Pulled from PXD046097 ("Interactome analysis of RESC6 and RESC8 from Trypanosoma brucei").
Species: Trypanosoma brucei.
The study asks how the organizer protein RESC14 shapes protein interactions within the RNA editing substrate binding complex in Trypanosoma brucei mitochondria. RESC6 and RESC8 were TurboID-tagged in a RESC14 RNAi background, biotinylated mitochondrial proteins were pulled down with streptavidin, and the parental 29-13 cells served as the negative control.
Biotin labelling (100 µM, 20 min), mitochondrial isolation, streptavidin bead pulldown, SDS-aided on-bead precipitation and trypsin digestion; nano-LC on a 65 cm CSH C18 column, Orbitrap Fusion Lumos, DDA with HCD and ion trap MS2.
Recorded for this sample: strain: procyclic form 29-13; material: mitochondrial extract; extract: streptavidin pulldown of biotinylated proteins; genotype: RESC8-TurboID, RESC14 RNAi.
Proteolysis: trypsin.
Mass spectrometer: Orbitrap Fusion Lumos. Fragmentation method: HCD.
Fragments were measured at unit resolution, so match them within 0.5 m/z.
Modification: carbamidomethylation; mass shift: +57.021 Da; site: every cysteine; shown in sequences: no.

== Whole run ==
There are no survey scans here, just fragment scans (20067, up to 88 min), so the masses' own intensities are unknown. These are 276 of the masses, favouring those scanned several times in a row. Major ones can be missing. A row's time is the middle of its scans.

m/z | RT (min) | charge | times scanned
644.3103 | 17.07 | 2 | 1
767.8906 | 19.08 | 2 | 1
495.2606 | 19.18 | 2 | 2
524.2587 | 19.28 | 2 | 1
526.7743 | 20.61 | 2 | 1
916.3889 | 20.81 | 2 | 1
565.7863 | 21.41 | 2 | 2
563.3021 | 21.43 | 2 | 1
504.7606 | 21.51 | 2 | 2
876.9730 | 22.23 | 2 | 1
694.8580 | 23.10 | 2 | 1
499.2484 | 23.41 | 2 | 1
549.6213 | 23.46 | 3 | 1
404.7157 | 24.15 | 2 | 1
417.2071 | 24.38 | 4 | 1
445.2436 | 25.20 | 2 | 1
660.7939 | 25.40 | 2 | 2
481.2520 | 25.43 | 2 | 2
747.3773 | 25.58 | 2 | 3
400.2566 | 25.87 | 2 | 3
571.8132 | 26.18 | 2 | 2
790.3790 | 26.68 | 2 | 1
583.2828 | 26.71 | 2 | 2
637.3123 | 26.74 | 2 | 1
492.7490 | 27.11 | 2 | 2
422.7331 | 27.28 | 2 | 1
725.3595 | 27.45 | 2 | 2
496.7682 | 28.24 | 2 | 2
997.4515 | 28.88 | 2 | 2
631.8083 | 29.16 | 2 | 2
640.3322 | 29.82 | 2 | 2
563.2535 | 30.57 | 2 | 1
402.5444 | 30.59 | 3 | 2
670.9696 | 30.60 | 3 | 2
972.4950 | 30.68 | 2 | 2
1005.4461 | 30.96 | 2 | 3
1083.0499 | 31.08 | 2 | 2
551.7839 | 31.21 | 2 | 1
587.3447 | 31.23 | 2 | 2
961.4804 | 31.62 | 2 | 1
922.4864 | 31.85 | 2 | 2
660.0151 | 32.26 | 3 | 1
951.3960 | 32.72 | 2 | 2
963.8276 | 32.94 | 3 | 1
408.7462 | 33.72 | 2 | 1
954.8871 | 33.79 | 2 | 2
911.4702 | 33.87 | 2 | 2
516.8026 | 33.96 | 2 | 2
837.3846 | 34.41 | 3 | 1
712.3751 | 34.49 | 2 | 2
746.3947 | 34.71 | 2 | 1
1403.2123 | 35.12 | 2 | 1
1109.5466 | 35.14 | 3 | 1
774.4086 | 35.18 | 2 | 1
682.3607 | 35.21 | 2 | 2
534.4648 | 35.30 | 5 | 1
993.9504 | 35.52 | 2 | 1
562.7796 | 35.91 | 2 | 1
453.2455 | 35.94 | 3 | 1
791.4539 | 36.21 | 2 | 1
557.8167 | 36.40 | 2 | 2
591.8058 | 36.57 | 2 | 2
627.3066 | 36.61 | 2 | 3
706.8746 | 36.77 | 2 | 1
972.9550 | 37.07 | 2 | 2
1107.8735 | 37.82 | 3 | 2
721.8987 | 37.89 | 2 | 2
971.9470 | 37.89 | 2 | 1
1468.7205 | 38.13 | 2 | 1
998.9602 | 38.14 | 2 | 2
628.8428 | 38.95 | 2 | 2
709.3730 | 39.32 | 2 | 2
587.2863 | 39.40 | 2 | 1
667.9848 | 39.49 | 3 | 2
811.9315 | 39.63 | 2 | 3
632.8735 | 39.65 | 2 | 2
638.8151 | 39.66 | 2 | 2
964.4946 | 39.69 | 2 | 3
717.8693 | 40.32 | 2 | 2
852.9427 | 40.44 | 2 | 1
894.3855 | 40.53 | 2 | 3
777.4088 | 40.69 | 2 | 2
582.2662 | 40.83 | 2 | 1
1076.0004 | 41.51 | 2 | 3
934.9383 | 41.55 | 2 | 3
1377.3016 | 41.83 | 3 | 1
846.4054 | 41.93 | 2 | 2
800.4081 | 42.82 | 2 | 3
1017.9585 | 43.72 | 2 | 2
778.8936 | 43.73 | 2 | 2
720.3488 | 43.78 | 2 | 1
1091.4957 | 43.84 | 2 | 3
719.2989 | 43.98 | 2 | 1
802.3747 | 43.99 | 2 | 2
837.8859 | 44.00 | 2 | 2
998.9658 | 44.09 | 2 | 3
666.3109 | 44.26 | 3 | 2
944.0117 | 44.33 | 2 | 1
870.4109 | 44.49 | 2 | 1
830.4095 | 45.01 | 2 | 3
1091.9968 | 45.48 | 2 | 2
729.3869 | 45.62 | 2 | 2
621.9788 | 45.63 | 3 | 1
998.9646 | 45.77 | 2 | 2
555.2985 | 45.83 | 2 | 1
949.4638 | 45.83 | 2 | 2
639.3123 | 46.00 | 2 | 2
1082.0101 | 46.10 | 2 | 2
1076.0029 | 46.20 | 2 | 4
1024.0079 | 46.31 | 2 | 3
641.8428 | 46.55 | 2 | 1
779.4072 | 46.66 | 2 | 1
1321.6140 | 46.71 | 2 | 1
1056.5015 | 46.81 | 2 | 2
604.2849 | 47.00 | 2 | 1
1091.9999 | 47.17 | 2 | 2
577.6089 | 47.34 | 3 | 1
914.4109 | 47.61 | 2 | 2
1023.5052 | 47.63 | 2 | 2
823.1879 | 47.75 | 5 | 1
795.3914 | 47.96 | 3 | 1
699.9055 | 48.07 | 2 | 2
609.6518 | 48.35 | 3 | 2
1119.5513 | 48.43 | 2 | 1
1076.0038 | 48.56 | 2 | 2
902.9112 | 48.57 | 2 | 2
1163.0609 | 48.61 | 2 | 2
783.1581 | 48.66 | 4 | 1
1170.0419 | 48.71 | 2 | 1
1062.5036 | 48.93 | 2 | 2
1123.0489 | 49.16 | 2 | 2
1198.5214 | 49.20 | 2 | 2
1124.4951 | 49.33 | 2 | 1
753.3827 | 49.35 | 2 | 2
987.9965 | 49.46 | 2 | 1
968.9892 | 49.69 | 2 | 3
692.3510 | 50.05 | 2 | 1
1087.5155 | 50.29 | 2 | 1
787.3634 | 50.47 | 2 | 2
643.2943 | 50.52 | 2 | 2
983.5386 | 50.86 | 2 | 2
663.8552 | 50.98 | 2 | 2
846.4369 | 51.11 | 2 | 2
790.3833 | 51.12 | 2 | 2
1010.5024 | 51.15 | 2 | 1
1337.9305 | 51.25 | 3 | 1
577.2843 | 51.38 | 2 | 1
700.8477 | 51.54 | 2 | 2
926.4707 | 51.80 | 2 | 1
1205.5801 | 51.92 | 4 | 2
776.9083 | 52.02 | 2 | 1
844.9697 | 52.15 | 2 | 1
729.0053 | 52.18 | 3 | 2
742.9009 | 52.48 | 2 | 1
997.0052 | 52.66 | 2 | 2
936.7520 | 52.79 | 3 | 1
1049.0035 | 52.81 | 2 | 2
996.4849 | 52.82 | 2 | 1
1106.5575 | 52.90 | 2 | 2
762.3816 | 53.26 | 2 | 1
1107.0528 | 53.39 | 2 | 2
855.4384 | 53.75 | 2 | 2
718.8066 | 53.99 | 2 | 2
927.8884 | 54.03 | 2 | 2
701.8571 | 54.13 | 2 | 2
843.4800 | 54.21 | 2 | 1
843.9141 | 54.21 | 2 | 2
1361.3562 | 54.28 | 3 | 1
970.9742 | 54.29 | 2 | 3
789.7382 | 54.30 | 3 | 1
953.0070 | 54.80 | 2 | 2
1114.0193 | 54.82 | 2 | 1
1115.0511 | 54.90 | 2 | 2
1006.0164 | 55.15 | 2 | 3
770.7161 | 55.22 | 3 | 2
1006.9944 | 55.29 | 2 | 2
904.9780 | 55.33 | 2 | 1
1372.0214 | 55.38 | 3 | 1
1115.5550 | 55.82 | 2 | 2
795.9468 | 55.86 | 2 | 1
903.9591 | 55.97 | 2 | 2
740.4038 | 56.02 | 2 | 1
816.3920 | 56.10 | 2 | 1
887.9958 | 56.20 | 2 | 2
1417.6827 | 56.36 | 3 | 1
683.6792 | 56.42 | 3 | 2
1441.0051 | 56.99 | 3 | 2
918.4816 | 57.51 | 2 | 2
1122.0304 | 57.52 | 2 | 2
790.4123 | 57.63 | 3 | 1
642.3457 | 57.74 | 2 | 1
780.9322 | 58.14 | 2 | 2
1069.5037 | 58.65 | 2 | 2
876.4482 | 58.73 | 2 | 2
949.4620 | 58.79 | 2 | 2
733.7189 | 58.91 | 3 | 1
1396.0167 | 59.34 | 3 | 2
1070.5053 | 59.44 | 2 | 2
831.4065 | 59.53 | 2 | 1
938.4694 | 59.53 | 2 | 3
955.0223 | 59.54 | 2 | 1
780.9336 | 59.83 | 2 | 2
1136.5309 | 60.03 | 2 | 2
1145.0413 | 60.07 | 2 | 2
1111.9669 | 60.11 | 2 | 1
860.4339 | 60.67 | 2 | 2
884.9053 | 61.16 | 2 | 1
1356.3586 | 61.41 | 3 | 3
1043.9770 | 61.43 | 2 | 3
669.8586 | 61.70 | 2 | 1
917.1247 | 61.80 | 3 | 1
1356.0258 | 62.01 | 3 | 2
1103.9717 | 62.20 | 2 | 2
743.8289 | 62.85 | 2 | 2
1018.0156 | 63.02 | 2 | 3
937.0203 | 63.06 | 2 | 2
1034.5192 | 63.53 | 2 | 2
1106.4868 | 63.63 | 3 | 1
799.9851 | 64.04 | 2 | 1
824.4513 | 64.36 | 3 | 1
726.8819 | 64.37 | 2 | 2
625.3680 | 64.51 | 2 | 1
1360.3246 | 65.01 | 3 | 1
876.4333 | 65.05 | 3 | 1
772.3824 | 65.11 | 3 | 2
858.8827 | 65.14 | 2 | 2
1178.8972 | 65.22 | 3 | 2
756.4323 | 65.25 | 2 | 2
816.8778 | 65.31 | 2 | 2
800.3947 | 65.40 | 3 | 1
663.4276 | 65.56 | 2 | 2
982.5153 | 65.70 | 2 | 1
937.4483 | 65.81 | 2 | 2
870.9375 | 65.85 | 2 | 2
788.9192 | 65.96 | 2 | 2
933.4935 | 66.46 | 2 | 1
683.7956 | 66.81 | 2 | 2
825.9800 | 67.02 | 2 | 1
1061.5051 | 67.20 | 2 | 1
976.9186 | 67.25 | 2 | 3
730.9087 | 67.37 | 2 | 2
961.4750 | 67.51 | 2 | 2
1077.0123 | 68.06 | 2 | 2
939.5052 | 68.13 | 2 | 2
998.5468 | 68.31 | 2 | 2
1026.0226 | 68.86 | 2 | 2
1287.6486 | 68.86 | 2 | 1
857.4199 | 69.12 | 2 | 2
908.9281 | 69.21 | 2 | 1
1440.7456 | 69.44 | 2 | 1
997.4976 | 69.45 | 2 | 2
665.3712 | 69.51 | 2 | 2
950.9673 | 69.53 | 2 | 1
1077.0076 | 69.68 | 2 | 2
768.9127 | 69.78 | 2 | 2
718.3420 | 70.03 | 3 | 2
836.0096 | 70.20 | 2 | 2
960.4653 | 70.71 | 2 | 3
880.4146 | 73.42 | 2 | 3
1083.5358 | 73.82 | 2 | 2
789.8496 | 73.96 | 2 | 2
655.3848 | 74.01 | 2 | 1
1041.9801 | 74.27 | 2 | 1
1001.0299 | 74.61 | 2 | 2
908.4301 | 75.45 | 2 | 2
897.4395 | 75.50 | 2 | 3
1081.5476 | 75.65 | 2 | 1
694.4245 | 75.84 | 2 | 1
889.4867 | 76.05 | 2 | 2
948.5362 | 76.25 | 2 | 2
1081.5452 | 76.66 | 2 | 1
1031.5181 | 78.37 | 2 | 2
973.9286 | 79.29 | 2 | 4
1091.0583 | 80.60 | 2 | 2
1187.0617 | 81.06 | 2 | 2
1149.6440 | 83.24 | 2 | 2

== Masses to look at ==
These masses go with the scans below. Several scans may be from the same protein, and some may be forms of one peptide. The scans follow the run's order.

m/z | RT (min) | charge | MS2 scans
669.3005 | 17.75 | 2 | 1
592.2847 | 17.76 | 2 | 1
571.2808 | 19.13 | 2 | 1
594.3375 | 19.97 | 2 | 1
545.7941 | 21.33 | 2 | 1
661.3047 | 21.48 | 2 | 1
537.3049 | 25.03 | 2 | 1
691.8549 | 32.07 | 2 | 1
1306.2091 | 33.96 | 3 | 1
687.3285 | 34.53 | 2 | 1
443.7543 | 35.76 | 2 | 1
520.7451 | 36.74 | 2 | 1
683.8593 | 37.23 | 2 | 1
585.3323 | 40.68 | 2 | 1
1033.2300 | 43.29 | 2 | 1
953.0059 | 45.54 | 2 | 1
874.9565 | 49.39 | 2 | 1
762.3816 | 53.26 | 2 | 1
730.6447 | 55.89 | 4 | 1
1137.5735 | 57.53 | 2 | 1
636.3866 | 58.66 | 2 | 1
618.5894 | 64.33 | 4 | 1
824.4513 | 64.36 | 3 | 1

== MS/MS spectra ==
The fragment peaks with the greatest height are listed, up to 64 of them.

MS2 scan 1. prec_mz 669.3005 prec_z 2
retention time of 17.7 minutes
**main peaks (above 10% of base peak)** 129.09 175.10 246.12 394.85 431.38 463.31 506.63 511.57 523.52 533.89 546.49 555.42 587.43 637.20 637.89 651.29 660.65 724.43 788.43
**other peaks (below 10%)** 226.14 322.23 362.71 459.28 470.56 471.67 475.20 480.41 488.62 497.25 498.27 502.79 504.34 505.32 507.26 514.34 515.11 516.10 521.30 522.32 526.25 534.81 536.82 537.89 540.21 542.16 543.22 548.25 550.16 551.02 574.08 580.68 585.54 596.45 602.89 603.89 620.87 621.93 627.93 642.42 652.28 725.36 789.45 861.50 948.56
Top candidate: LDPSHHM(+15.99)EEAR (almost certain)
From: Uncharacterized protein (Tb07.27E10.570, Q57ZG1)
Peak annotations: y9++ at 555.42 | y7++ at 463.31 | y2 at 246.12 | y5 at 651.29 | y6 at 788.43 | y8++ at 506.63 | prec-H2O++ at 660.65 | y6++ at 394.85 | y1 at 175.10 | y4 at 504.34 | a5 at 522.32 | y6 isotope at 789.45 | b5 at 550.16

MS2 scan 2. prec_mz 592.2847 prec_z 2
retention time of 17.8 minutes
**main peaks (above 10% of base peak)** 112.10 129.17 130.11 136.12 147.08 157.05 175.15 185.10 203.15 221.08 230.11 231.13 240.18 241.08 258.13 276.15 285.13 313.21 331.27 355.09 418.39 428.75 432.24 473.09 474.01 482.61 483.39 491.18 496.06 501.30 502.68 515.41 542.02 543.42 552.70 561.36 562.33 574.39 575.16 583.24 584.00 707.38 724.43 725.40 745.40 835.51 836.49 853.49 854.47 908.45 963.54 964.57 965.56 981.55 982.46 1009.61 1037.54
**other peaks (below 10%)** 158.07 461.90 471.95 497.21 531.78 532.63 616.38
Top candidate: TTQEYEREK (almost certain)
From: CAAX prenyl protease (Tb09.211.0680, Q38E89)
Peak annotations: y6 at 853.49 | y7 at 981.55 | y5 at 724.43 | a2 at 175.15 | y1-NH3 at 130.11 | y1-H2O at 129.17 | y4 at 561.36 | y7 isotope at 982.46 | y6 isotope at 854.47 | y5 isotope at 725.40 | b2 at 203.15 | y8++ at 542.02 | Y immonium at 136.12 | y3 at 432.24 | y1 at 147.08 | prec-H2O++ at 583.24 | b2-H2O at 185.10 | y7-H2O at 963.54 | b8 at 1037.54 | b3-H2O at 313.21 | y4 isotope at 562.33 | b7 at 908.45 | y5-NH3 at 707.38 | y2 at 276.15 | b3 at 331.27

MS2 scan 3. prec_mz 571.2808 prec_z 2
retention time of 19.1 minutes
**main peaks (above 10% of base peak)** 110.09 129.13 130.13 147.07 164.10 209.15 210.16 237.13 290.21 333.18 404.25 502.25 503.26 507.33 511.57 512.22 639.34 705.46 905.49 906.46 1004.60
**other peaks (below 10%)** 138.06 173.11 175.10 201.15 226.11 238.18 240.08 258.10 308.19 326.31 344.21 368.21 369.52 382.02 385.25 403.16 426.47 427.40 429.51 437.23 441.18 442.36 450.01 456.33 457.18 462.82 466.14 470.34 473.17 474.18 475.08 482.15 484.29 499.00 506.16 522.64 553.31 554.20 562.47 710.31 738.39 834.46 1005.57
Top candidate: HVAESDVAGEK (almost certain)
From: Actin, putative (Tb11.02.1380, Q386C6)
Peak annotations: a2 at 209.15 | b2 at 237.13 | y9 at 905.49 | y9 isotope at 906.46 | y4 at 404.25 | y1-H2O at 129.13 | y5 at 503.26 | y3 at 333.18 | y10 at 1004.60 | y1 at 147.07 | b6 at 639.34 | y7 at 705.46 | b3-H2O at 290.21 | prec-H2O++ at 562.47 | y8 at 834.46 | y2-H2O at 258.10 | y10 isotope at 1005.57 | b7 at 738.39 | b4 at 437.23 | b3 at 308.19

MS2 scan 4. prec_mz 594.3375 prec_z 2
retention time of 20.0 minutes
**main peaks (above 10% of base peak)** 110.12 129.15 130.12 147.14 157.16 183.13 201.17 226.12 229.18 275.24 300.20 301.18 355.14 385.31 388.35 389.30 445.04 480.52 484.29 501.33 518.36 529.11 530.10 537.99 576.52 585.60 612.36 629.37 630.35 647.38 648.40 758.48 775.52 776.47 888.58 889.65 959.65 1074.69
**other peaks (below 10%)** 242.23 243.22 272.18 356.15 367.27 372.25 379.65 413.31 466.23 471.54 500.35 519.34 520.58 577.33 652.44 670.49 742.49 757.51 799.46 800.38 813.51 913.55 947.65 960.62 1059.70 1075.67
Top candidate: LDAIKEENKK (almost certain)
From: CAAX prenyl protease (Tb09.211.0680, Q38E89)
Peak annotations: b3 at 300.20 | y1-H2O at 129.15 | y6 at 775.52 | b2 at 229.18 | y8++ at 480.52 | y9++ at 537.99 | y5 at 647.38 | y1 at 147.14 | y6 isotope at 776.47 | prec-H2O++ at 585.60 | y7 at 888.58 | y6++ at 388.35 | y8 at 959.65 | a2 at 201.17 | a4 at 385.31 | y3 at 389.30 | y7++ at 445.04 | y4 at 518.36 | y5 isotope at 648.40 | y9 at 1074.69 | y6-NH3 at 758.48 | y7 isotope at 889.65 | y4-NH3 at 501.33 | y2 at 275.24 | y8 isotope at 960.62 | b7 at 799.46 | y6-H2O at 757.51 | b4 at 413.31 | y9 isotope at 1075.67 | b6 at 670.49 | y4-H2O at 500.35 | y3-NH3 at 372.25 | b8 at 913.55 | a3 at 272.18 | b6-H2O at 652.44

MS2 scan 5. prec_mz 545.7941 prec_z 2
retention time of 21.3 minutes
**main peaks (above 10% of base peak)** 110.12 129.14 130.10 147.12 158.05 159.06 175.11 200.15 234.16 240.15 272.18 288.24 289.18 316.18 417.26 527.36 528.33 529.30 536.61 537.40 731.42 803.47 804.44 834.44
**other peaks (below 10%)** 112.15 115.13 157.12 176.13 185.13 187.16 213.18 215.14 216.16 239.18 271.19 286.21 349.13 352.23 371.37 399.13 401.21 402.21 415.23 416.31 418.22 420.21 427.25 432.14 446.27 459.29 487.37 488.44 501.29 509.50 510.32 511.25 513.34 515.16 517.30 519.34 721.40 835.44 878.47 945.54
Top candidate: KQLSDVADSK (almost certain)
From: IF rod domain-containing protein (Tb11.52.0008, Q382P4)
Peak annotations: y1-H2O at 129.14 | y2 at 234.16 | y1 at 147.12 | y8 at 834.44 | b2-NH3 at 240.15 | prec-H2O++ at 536.61 | y3 at 349.13 | b2-H2O at 239.18 | y4 at 420.21 | y8 isotope at 835.44 | y7 at 721.40 | y5-H2O at 501.29 | y5 at 519.34 | y2-H2O at 216.16 | b3-H2O at 352.23 | y9-NH3 at 945.54

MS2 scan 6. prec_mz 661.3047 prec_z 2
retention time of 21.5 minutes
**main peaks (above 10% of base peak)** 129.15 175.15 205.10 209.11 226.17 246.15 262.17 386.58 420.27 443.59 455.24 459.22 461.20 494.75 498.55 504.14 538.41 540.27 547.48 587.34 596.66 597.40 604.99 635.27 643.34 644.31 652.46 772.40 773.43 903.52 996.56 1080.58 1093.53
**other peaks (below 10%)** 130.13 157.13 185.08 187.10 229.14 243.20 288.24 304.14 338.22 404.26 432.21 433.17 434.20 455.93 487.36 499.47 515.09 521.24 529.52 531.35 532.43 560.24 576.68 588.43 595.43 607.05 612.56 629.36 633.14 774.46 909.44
Against scan 1, this peptide measures about 15.99 Da lighter. The peaks in common include that scan's y1, y2 and y4. Moved by the same mass, divided by the ion's charge: scan 1's y5 to 635.27, y6 to 772.40, y7++ to 455.24, y9++ to 547.48.
Top candidate: LDPSHHMEEAR (almost certain)
From: Uncharacterized protein (Tb07.27E10.570, Q57ZG1)
Peak annotations: y9++ at 547.48 | y6 at 772.40 | y7++ at 455.24 | y1 at 175.15 | y5 at 635.27 | y4 at 504.14 | y2 at 246.15 | prec-H2O++ at 652.46 | y6 isotope at 773.43 | y10++ at 604.99 | y9 at 1093.53 | y8 at 996.56 | y7 at 909.44 | y1-H2O at 157.13 | y4-NH3 at 487.36

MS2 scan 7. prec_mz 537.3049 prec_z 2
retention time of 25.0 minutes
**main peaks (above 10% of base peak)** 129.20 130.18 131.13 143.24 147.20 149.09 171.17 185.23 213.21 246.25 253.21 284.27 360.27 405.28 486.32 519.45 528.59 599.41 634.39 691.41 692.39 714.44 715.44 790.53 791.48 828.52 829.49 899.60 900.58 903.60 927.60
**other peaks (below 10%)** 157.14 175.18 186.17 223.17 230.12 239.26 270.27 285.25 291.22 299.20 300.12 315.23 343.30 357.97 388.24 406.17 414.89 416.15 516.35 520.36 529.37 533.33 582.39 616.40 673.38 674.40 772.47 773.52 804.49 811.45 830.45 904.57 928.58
Top candidate: AVIVGTQNSGK (almost certain)
From: G domain-containing protein (Tb11.03.0660, Q387K3)
Peak annotations: y7 at 691.41 | y1 at 147.20 | y8 at 790.53 | a2 at 143.24 | b2 at 171.17 | y1-H2O at 129.20 | b3 at 284.27 | y7 isotope at 692.39 | prec-H2O++ at 528.59 | y9 at 903.60 | y8 isotope at 791.48 | b10 at 927.60 | y4 at 405.28 | y6 at 634.39 | b10 isotope at 928.58 | y7-H2O at 673.38 | y9 isotope at 904.57 | y3 at 291.22 | y6-H2O at 616.40 | y8-NH3 at 773.52 | y8-H2O at 772.47 | y5 at 533.33 | y4 isotope at 406.17 | y5-NH3 at 516.35 | y4-NH3 at 388.24

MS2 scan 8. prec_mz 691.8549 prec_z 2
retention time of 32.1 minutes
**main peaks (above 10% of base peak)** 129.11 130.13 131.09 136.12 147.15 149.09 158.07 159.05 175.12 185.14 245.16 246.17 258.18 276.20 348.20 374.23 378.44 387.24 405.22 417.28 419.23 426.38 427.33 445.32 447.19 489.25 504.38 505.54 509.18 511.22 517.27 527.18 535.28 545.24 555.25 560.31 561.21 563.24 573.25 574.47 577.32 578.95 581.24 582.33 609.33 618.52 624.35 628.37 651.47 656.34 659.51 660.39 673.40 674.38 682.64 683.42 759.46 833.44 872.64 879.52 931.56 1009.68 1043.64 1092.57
Top candidate: M(+15.99)PEHLVGVVEEK (almost certain)
From: CAAX prenyl protease (Tb09.211.0680, Q38E89)
Peak annotations: y1-H2O at 129.11 | y6 at 660.39 | y1 at 147.15 | y7 at 759.46 | y2 at 276.20 | y11++ at 618.52 | y8 at 872.64 | y9 at 1009.68 | y9++ at 505.54 | b8 at 879.52 | y4 at 504.38 | b2 at 245.16 | y3-H2O at 387.24 | y3 at 405.22 | b3 at 374.23 | b5 at 624.35 | b4 at 511.22

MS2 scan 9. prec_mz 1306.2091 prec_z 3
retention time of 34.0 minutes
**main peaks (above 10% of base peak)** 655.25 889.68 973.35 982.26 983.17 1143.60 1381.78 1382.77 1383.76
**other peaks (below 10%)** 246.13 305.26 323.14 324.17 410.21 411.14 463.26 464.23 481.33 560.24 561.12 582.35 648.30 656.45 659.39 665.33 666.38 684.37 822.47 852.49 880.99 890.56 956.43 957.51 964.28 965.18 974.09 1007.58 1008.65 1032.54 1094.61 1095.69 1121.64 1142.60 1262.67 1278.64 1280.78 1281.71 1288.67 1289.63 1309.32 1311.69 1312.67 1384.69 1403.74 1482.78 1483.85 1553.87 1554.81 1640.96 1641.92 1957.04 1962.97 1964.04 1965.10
Top candidate: unassigned

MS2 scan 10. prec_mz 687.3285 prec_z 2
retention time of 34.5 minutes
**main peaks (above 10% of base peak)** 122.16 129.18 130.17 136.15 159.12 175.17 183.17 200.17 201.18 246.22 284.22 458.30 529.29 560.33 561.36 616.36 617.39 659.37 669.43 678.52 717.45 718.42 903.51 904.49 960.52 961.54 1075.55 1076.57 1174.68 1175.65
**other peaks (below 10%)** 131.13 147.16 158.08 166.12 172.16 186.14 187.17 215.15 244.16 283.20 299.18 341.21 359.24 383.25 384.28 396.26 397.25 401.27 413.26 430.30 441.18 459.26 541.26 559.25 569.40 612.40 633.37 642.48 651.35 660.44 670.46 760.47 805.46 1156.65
Top candidate: AQVDGWTSAGPER (almost certain)
From: Uncharacterized protein (Tb07.27E10.570, Q57ZG1)
Peak annotations: b2 at 200.17 | y10 at 1075.55 | y11 at 1174.68 | y7 at 717.45 | y9 at 960.52 | y10 isotope at 1076.57 | b2-NH3 at 183.17 | y11 isotope at 1175.65 | y6 at 616.36 | y9 isotope at 961.54 | y1 at 175.17 | y4 at 458.30 | y7 isotope at 718.42 | y5 at 529.29 | y8 at 903.51 | W immonium at 159.12 | prec-H2O++ at 678.52 | y6 isotope at 617.39 | y8 isotope at 904.49 | y4-NH3 at 441.18 | b4-NH3 at 397.25 | b3 at 299.18 | y1-NH3 at 158.08 | y3 at 401.27 | y4 isotope at 459.26 | y7++ at 359.24 | y11-H2O at 1156.65 | y3-NH3 at 384.28 | y3-H2O at 383.25 | a2 at 172.16 | b4-H2O at 396.26

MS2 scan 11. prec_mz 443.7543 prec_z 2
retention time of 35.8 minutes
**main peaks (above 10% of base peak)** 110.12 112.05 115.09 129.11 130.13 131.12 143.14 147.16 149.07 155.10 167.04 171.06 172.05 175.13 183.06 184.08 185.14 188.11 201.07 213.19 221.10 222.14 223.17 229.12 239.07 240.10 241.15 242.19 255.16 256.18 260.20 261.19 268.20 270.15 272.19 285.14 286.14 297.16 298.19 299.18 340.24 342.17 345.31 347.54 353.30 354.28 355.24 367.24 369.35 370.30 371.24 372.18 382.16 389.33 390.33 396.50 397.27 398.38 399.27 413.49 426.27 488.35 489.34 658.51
Top candidate: GGNGLVELK (almost certain)
From: G domain-containing protein (Tb11.03.0660, Q387K3)
Peak annotations: y2 at 260.20 | y1 at 147.16 | y4 at 488.35 | b3 at 229.12 | y1-H2O at 129.11 | b2 at 115.09 | y3 at 389.33 | y6 at 658.51 | b5 at 399.27 | y4 isotope at 489.34 | a3 at 201.07 | b5-NH3 at 382.16 | b4-H2O at 268.20

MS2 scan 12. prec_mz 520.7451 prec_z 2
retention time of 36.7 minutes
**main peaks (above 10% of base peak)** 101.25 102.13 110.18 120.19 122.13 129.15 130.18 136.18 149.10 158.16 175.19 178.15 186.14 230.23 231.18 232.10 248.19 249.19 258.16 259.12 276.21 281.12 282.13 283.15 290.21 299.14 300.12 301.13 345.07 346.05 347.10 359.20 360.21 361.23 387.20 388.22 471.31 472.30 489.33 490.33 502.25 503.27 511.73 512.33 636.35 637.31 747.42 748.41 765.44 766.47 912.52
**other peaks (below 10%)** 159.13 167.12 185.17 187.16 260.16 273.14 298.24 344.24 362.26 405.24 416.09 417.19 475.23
Top candidate: QFEFQADR (almost certain)
From: CAAX prenyl protease (Tb09.211.0680, Q38E89)
Peak annotations: y6 at 765.44 | y5 at 636.35 | y1 at 175.19 | F immonium at 120.19 | y3 at 361.23 | y4 at 489.33 | prec-H2O++ at 511.73 | b2-NH3 at 259.12 | y6 isotope at 766.47 | b2-H2O at 258.16 | y4-NH3 at 472.30 | a2 at 248.19 | y5 isotope at 637.31 | b3-H2O at 387.20 | b2 at 276.21 | y6-H2O at 747.42 | y2 at 290.21 | y7 at 912.52 | y1-NH3 at 158.16 | y4 isotope at 490.33 | y4-H2O at 471.31 | y3-NH3 at 344.24 | b3 at 405.24 | y2-NH3 at 273.14 | y3 isotope at 362.26

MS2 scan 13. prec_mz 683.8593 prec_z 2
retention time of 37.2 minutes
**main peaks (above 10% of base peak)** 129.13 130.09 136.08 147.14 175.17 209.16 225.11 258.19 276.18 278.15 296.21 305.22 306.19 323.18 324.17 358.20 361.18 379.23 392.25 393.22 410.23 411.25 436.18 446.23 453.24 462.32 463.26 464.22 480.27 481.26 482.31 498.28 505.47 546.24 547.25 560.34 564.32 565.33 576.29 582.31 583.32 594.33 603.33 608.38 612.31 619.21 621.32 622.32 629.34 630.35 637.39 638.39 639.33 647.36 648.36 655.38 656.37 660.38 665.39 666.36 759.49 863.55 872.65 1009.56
Relative to scan 8, the neutral mass is about 15.99 Da lighter. The peaks in common include scan 8's y1, y2, y6, y7, y8, y9 and y9++. Shifted by that mass: that scan's b3 to 358.20, b5 to 608.38, b8 to 863.55.
Top candidate: MPEHLVGVVEEK (highly likely)
From: CAAX prenyl protease (Tb09.211.0680, Q38E89)
Peak annotations: y9++ at 505.47 | y6 at 660.38 | y2-H2O at 258.19 | y7 at 759.49 | y1 at 147.14 | y1-H2O at 129.13 | y2 at 276.18 | b3 at 358.20 | y9 at 1009.56 | y5 at 603.33 | y8 at 872.65 | b8 at 863.55 | b5 at 608.38

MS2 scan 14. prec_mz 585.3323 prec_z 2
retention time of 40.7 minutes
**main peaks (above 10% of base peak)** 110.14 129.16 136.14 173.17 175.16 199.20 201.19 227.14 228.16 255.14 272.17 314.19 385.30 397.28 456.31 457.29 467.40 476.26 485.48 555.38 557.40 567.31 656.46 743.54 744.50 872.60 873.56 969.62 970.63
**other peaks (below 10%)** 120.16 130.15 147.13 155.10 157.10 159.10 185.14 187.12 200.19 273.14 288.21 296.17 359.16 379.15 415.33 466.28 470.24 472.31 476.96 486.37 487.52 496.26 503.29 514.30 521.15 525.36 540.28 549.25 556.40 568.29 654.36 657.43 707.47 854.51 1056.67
Top candidate: LSPESTVAIPR (almost certain)
From: Uncharacterized protein (Tb07.27E10.570, Q57ZG1)
Peak annotations: y7 at 743.54 | y9++ at 485.48 | y8 at 872.60 | y4 at 456.31 | y7 isotope at 744.50 | y9 at 969.62 | y2 at 272.17 | y5 at 555.38 | y6 at 656.46 | y8 isotope at 873.56 | y9 isotope at 970.63 | a2 at 173.17 | y9-H2O++ at 476.26 | y3 at 385.30 | b2 at 201.19 | y1 at 175.16 | y2-NH3 at 255.14 | y4 isotope at 457.29 | y8-H2O at 854.51 | y6 isotope at 657.43 | y5 isotope at 556.40 | y1-H2O at 157.10 | b5-H2O at 496.26 | b5 at 514.30 | y10 at 1056.67

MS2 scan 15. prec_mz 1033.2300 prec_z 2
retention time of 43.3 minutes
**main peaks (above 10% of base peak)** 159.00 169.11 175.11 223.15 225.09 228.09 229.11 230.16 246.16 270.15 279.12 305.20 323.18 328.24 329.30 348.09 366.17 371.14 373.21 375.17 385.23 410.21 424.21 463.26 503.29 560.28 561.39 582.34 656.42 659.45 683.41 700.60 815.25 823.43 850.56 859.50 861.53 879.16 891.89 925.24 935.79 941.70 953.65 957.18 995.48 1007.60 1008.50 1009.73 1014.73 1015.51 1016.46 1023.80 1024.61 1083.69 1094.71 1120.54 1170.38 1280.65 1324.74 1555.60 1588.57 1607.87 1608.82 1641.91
Top candidate: no reliable match

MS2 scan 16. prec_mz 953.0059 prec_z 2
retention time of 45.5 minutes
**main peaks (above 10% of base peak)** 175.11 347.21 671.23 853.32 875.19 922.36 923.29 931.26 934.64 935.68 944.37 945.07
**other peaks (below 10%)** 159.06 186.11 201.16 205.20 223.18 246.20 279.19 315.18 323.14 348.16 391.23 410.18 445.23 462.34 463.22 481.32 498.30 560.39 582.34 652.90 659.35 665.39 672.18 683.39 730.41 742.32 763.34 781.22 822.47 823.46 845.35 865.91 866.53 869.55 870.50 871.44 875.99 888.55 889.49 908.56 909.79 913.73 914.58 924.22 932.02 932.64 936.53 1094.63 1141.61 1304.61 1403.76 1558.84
Top candidate: RFTPVEEAFPLRDTAR (almost certain)
From: G domain-containing protein (Tb11.03.0660, Q387K3)
Peak annotations: prec-H2O++ at 944.37 | y15++ at 875.19 | y3 at 347.21 | y1 at 175.11 | y2 at 246.20 | b6 at 730.41 | y11 at 1304.61 | y12 at 1403.76 | y11++ at 652.90 | y4 at 462.34 | y4-NH3 at 445.23 | b13 at 1558.84

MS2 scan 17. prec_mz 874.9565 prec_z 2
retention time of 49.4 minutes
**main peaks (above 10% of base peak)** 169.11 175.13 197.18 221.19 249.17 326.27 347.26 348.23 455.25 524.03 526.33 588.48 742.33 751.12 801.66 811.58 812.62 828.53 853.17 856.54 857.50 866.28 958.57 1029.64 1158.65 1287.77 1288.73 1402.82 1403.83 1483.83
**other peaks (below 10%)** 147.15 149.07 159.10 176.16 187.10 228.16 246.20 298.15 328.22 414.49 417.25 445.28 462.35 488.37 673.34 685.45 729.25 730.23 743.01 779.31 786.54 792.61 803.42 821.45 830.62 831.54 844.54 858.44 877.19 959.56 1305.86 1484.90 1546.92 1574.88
Relative to scan 16, the neutral mass is about 156.10 Da lighter. The peaks in common include scan 16's y1, y2, y3, y4 and y12. Moved by the same mass: that scan's b13 to 1402.82 (b12 here).
Top candidate: FTPVEEAFPLRDTAR (almost certain)
From: G domain-containing protein (Tb11.03.0660, Q387K3)
Peak annotations: y13++ at 751.12 | y3 at 347.26 | prec-H2O++ at 866.28 | b12 at 1402.82 | y1 at 175.13 | y9++ at 524.03 | y10++ at 588.48 | y12 at 1403.83 | b11 at 1287.77 | y8-NH3 at 958.57 | y14++ at 801.66 | a2 at 221.19 | y9-NH3 at 1029.64 | y10-NH3 at 1158.65 | y7 at 828.53 | y13-NH3 at 1483.83 | b11 isotope at 1288.73 | b2 at 249.17 | b3-H2O at 328.22 | y13-NH3 isotope at 1484.90 | y14-H2O++ at 792.61 | y4 at 462.35 | b14 at 1574.88 | b4 at 445.28 | y2 at 246.20 | y8-NH3 isotope at 959.56 | y8++ at 488.37 | a14 at 1546.92 | y2-H2O at 228.16 | b6-H2O at 685.45 | a4 at 417.25

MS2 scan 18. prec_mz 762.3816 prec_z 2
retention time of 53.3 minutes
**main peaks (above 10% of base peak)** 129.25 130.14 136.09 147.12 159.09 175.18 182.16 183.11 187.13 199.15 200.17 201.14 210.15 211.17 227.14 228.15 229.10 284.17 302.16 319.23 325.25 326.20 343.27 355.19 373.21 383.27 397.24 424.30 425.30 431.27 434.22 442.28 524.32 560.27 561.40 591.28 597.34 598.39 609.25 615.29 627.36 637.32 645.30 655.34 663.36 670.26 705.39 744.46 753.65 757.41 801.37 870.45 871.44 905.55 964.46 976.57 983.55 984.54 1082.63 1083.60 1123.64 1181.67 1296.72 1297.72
Top candidate: QVDVVLLCYDGSR (almost certain)
From: EF-hand domain-containing protein (Tb08.12O16.120, Q57YH4)
Peak annotations: y8 at 983.55 | y3 at 319.23 | y11 at 1296.72 | y9 at 1082.63 | y7 at 870.45 | a2 at 200.17 | y6 at 757.41 | b3 at 343.27 | y11 isotope at 1297.72 | b2 at 228.15 | b4-NH3 at 425.30 | y8 isotope at 984.54 | b3-H2O at 325.25 | y1 at 175.18 | y9 isotope at 1083.60 | b5-NH3 at 524.32 | b4-H2O at 424.30 | b2-H2O at 210.15 | Y immonium at 136.09 | prec-H2O++ at 753.65 | y10 at 1181.67 | y7 isotope at 871.44 | b4 at 442.28 | y4 at 434.22 | y5 at 597.34 | y10++ at 591.28

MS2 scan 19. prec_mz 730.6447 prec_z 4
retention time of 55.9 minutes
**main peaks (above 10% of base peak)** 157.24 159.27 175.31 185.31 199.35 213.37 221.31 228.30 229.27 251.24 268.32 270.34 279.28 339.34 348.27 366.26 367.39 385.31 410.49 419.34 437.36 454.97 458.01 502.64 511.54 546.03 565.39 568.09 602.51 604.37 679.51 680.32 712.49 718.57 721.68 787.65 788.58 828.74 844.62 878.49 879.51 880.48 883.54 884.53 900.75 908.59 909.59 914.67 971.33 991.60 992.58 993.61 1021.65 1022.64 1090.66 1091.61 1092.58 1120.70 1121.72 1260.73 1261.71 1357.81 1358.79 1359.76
Top candidate: GVATVHNTQLVLLDTPGIVICNGEKDR (almost certain)
From: G domain-containing protein (Tb11.03.0660, Q387K3)
Peak annotations: b7 at 679.51 | y7 at 878.49 | y9 at 1090.66 | y8 at 991.60 | b10 at 1021.65 | y12 at 1357.81 | b9 at 908.59 | y9 isotope at 1091.61 | b10++ at 511.54 | y12 isotope at 1358.79 | y8 isotope at 992.58 | b10 isotope at 1022.64 | y7 isotope at 879.51 | b11 at 1120.70 | b9++ at 454.97 | y1 at 175.31 | b9 isotope at 909.59 | y11 at 1260.73 | y16++ at 900.75 | y14++ at 787.65 | y5 at 604.37 | y9++ at 546.03 | b11 isotope at 1121.72 | b2 at 157.24 | y6 at 718.57 | y10++ at 602.51 | y11 isotope at 1261.71 | b6 at 565.39 | b3 at 228.30

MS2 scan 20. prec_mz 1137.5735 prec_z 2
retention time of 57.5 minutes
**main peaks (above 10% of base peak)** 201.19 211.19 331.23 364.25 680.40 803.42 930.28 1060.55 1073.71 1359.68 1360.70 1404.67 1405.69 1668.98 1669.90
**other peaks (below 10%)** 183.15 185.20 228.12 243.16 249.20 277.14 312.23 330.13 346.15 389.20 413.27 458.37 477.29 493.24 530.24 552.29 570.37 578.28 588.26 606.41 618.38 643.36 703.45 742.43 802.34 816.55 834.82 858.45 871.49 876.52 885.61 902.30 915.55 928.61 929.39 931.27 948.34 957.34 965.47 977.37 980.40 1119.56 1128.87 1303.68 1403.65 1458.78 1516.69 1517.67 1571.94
Top candidate: SLYIEPLVPSDQEGGACPLTK (almost certain)
From: IF rod domain-containing protein (Tb11.52.0008, Q382P4)
Peak annotations: y13 at 1359.68 | y13 isotope at 1360.70 | y16 at 1668.98 | b3 at 364.25 | y16 isotope at 1669.90 | y13++ at 680.40 | y10 at 1060.55 | y8 at 803.42 | b2 at 201.19 | y4 at 458.37 | y11++ or b5-H2O at 588.26 | y5 at 618.38 | b8 at 915.55 | y15 at 1571.94 | b4 at 477.29 | b3-H2O at 346.15 | b2-H2O at 183.15 | b5 at 606.41 | y14 at 1458.78 | b6 at 703.45 | b7 at 816.55 | a5 at 578.28

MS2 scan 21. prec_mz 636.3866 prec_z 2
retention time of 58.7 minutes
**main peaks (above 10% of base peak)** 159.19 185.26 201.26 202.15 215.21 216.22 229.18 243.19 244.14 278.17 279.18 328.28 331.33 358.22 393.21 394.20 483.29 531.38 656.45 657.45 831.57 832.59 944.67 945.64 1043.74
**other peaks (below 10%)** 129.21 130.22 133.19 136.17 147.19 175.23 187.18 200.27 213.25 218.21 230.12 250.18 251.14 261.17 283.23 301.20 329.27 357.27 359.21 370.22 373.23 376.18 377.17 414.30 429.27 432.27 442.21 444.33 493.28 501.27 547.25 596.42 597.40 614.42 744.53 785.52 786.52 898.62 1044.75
Top candidate: DIVISNVSLLAK (almost certain)
From: CAAX prenyl protease (Tb09.211.0680, Q38E89)
Peak annotations: a2 at 201.26 | b2 at 229.18 | y8 at 831.57 | b3 at 328.28 | y9 at 944.67 | y8 isotope at 832.59 | y10 at 1043.74 | y9 isotope at 945.64 | y5 at 531.38 | y3 at 331.33 | a6 at 614.42 | y1 at 147.19 | y4 at 444.33 | y7 at 744.53 | y2-H2O at 200.27 | y2 at 218.21 | y10 isotope at 1044.75 | y1-NH3 at 130.22 | y1-H2O at 129.21

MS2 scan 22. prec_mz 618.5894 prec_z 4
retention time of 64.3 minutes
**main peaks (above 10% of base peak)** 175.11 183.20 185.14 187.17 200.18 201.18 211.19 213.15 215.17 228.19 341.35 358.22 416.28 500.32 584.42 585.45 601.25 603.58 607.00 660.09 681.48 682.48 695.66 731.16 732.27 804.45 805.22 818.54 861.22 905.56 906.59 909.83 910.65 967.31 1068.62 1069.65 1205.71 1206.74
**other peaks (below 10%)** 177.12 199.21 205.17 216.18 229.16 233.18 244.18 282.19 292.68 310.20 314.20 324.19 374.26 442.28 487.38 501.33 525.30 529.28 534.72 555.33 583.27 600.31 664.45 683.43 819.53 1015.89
Top candidate: NLLTPDPLFAALHYSHPPLAQR (almost certain)
From: CAAX prenyl protease (Tb09.211.0680, Q38E89)
Peak annotations: a2 at 200.18 | y6 at 681.48 | b3 at 341.35 | y16++ at 909.83 | y13++ at 731.16 | y6 isotope at 682.48 | b2 at 228.19 | y9 at 1068.62 | y8 at 905.56 | y14++ at 804.45 | y10++ at 603.58 | y5 at 584.42 | y16+++ at 607.00 | b2-NH3 at 211.19 | y12++ at 695.66 | y10 at 1205.71 | y9 isotope at 1069.65 | y15++ at 861.22 | y7 at 818.54 | y10 isotope at 1206.74 | y11++ at 660.09 | y17++ at 967.31 | y8 isotope at 906.59 | y5 isotope at 585.45 | y1 at 175.11 | y4++ at 244.18 | y18++ at 1015.89 | y6-NH3 at 664.45 | y3 at 374.26 | y7 isotope at 819.53 | b4 at 442.28 | b3-NH3 at 324.19 | y4 at 487.38

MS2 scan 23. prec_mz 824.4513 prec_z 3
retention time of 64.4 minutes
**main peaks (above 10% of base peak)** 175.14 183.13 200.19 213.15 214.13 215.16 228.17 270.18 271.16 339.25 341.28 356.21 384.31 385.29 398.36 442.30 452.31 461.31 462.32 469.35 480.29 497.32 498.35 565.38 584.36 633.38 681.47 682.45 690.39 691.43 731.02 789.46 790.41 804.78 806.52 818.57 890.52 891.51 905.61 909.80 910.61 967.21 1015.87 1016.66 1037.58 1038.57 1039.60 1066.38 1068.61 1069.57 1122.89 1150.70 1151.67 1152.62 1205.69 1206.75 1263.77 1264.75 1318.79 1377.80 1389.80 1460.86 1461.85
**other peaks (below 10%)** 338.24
The same neutral mass as scan 22, in a different charge state and at about the same time. Shared peaks include that scan's y8, y9, y10, y13++, y14++, y16++, y17++ and y18++.
Top candidate: NLLTPDPLFAALHYSHPPLAQR (almost certain)
From: CAAX prenyl protease (Tb09.211.0680, Q38E89)
Peak annotations: a2 at 200.19 | y16++ at 909.80 | y6 at 681.47 | b2 at 228.17 | b3 at 341.28 | y18++ at 1015.87 | y10 at 1205.69 | y4-H2O at 469.35 | y6 isotope at 682.45 | y9 at 1068.61 | y19++ at 1066.38 | y8 at 905.61 | y10 isotope at 1206.75 | y12 at 1389.80 | y13 at 1460.86 | y1 at 175.14 | y14++ at 804.78 | y3-H2O at 356.21 | y11 at 1318.79 | y17++ at 967.21 | y13++ at 731.02 | b4 at 442.30 | y9 isotope at 1069.57 | y13 isotope at 1461.85 | y5 at 584.36 | y20++ at 1122.89

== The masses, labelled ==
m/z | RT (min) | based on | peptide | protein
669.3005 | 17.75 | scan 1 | LDPSHHM(+15.99)EEAR | Tb07.27E10.570
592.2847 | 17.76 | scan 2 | TTQEYEREK | CAAX prenyl protease (Q38E89)
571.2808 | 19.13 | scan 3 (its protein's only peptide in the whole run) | HVAESDVAGEK | Actin, putative (Q386C6) (rests on one peptide)
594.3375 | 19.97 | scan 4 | LDAIKEENKK | CAAX prenyl protease (Q38E89)
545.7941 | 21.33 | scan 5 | KQLSDVADSK | IF rod domain-containing protein (Q382P4)
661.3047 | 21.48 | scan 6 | LDPSHHMEEAR | Tb07.27E10.570
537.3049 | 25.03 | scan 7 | AVIVGTQNSGK | G domain-containing protein (Q387K3)
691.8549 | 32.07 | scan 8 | M(+15.99)PEHLVGVVEEK | CAAX prenyl protease (Q38E89)
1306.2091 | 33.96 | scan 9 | unknown | -
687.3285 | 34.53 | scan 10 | AQVDGWTSAGPER | Tb07.27E10.570
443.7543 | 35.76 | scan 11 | GGNGLVELK | G domain-containing protein (Q387K3)
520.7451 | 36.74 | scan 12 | QFEFQADR | CAAX prenyl protease (Q38E89)
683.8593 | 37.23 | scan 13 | MPEHLVGVVEEK | CAAX prenyl protease (Q38E89)
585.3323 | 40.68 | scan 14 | LSPESTVAIPR | Tb07.27E10.570
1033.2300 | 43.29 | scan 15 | unknown | -
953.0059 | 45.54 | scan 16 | RFTPVEEAFPLRDTAR | G domain-containing protein (Q387K3)
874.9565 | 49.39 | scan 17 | FTPVEEAFPLRDTAR | G domain-containing protein (Q387K3)
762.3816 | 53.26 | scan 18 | QVDVVLLCYDGSR | Tb08.12O16.120
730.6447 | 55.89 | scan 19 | GVATVHNTQLVLLDTPGIVICNGEKDR | G domain-containing protein (Q387K3)
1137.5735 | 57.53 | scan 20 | SLYIEPLVPSDQEGGACPLTK | IF rod domain-containing protein (Q382P4)
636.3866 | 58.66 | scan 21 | DIVISNVSLLAK | CAAX prenyl protease (Q38E89)
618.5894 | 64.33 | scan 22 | NLLTPDPLFAALHYSHPPLAQR | CAAX prenyl protease (Q38E89)
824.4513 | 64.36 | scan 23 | NLLTPDPLFAALHYSHPPLAQR | CAAX prenyl protease (Q38E89)

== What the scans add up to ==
- Scans 1, 6, 10 and 14: 3 peptides of Uncharacterized protein (Tb07.27E10.570, Q57ZG1). These scans cover residues 590-600, 1274-1286 and 1956-1966 of its 2068 residues.
- Scans 2, 4, 8, 12, 13, 21, 22 and 23: 6 peptides of CAAX prenyl protease (Tb09.211.0680, Q38E89). These scans cover residues 40-51, 55-63, 74-85, 363-370 and 394-425 of its 427 residues.
- Scans 5 and 20: 2 peptides of IF rod domain-containing protein (Tb11.52.0008, Q382P4). These scans cover residues 84-104 and 698-707 of its 1299 residues.
- Scans 7, 11, 16, 17 and 19: 5 peptides of G domain-containing protein (Tb11.03.0660, Q387K3). These scans cover residues 49-64, 95-105, 133-159 and 255-263 of its 382 residues.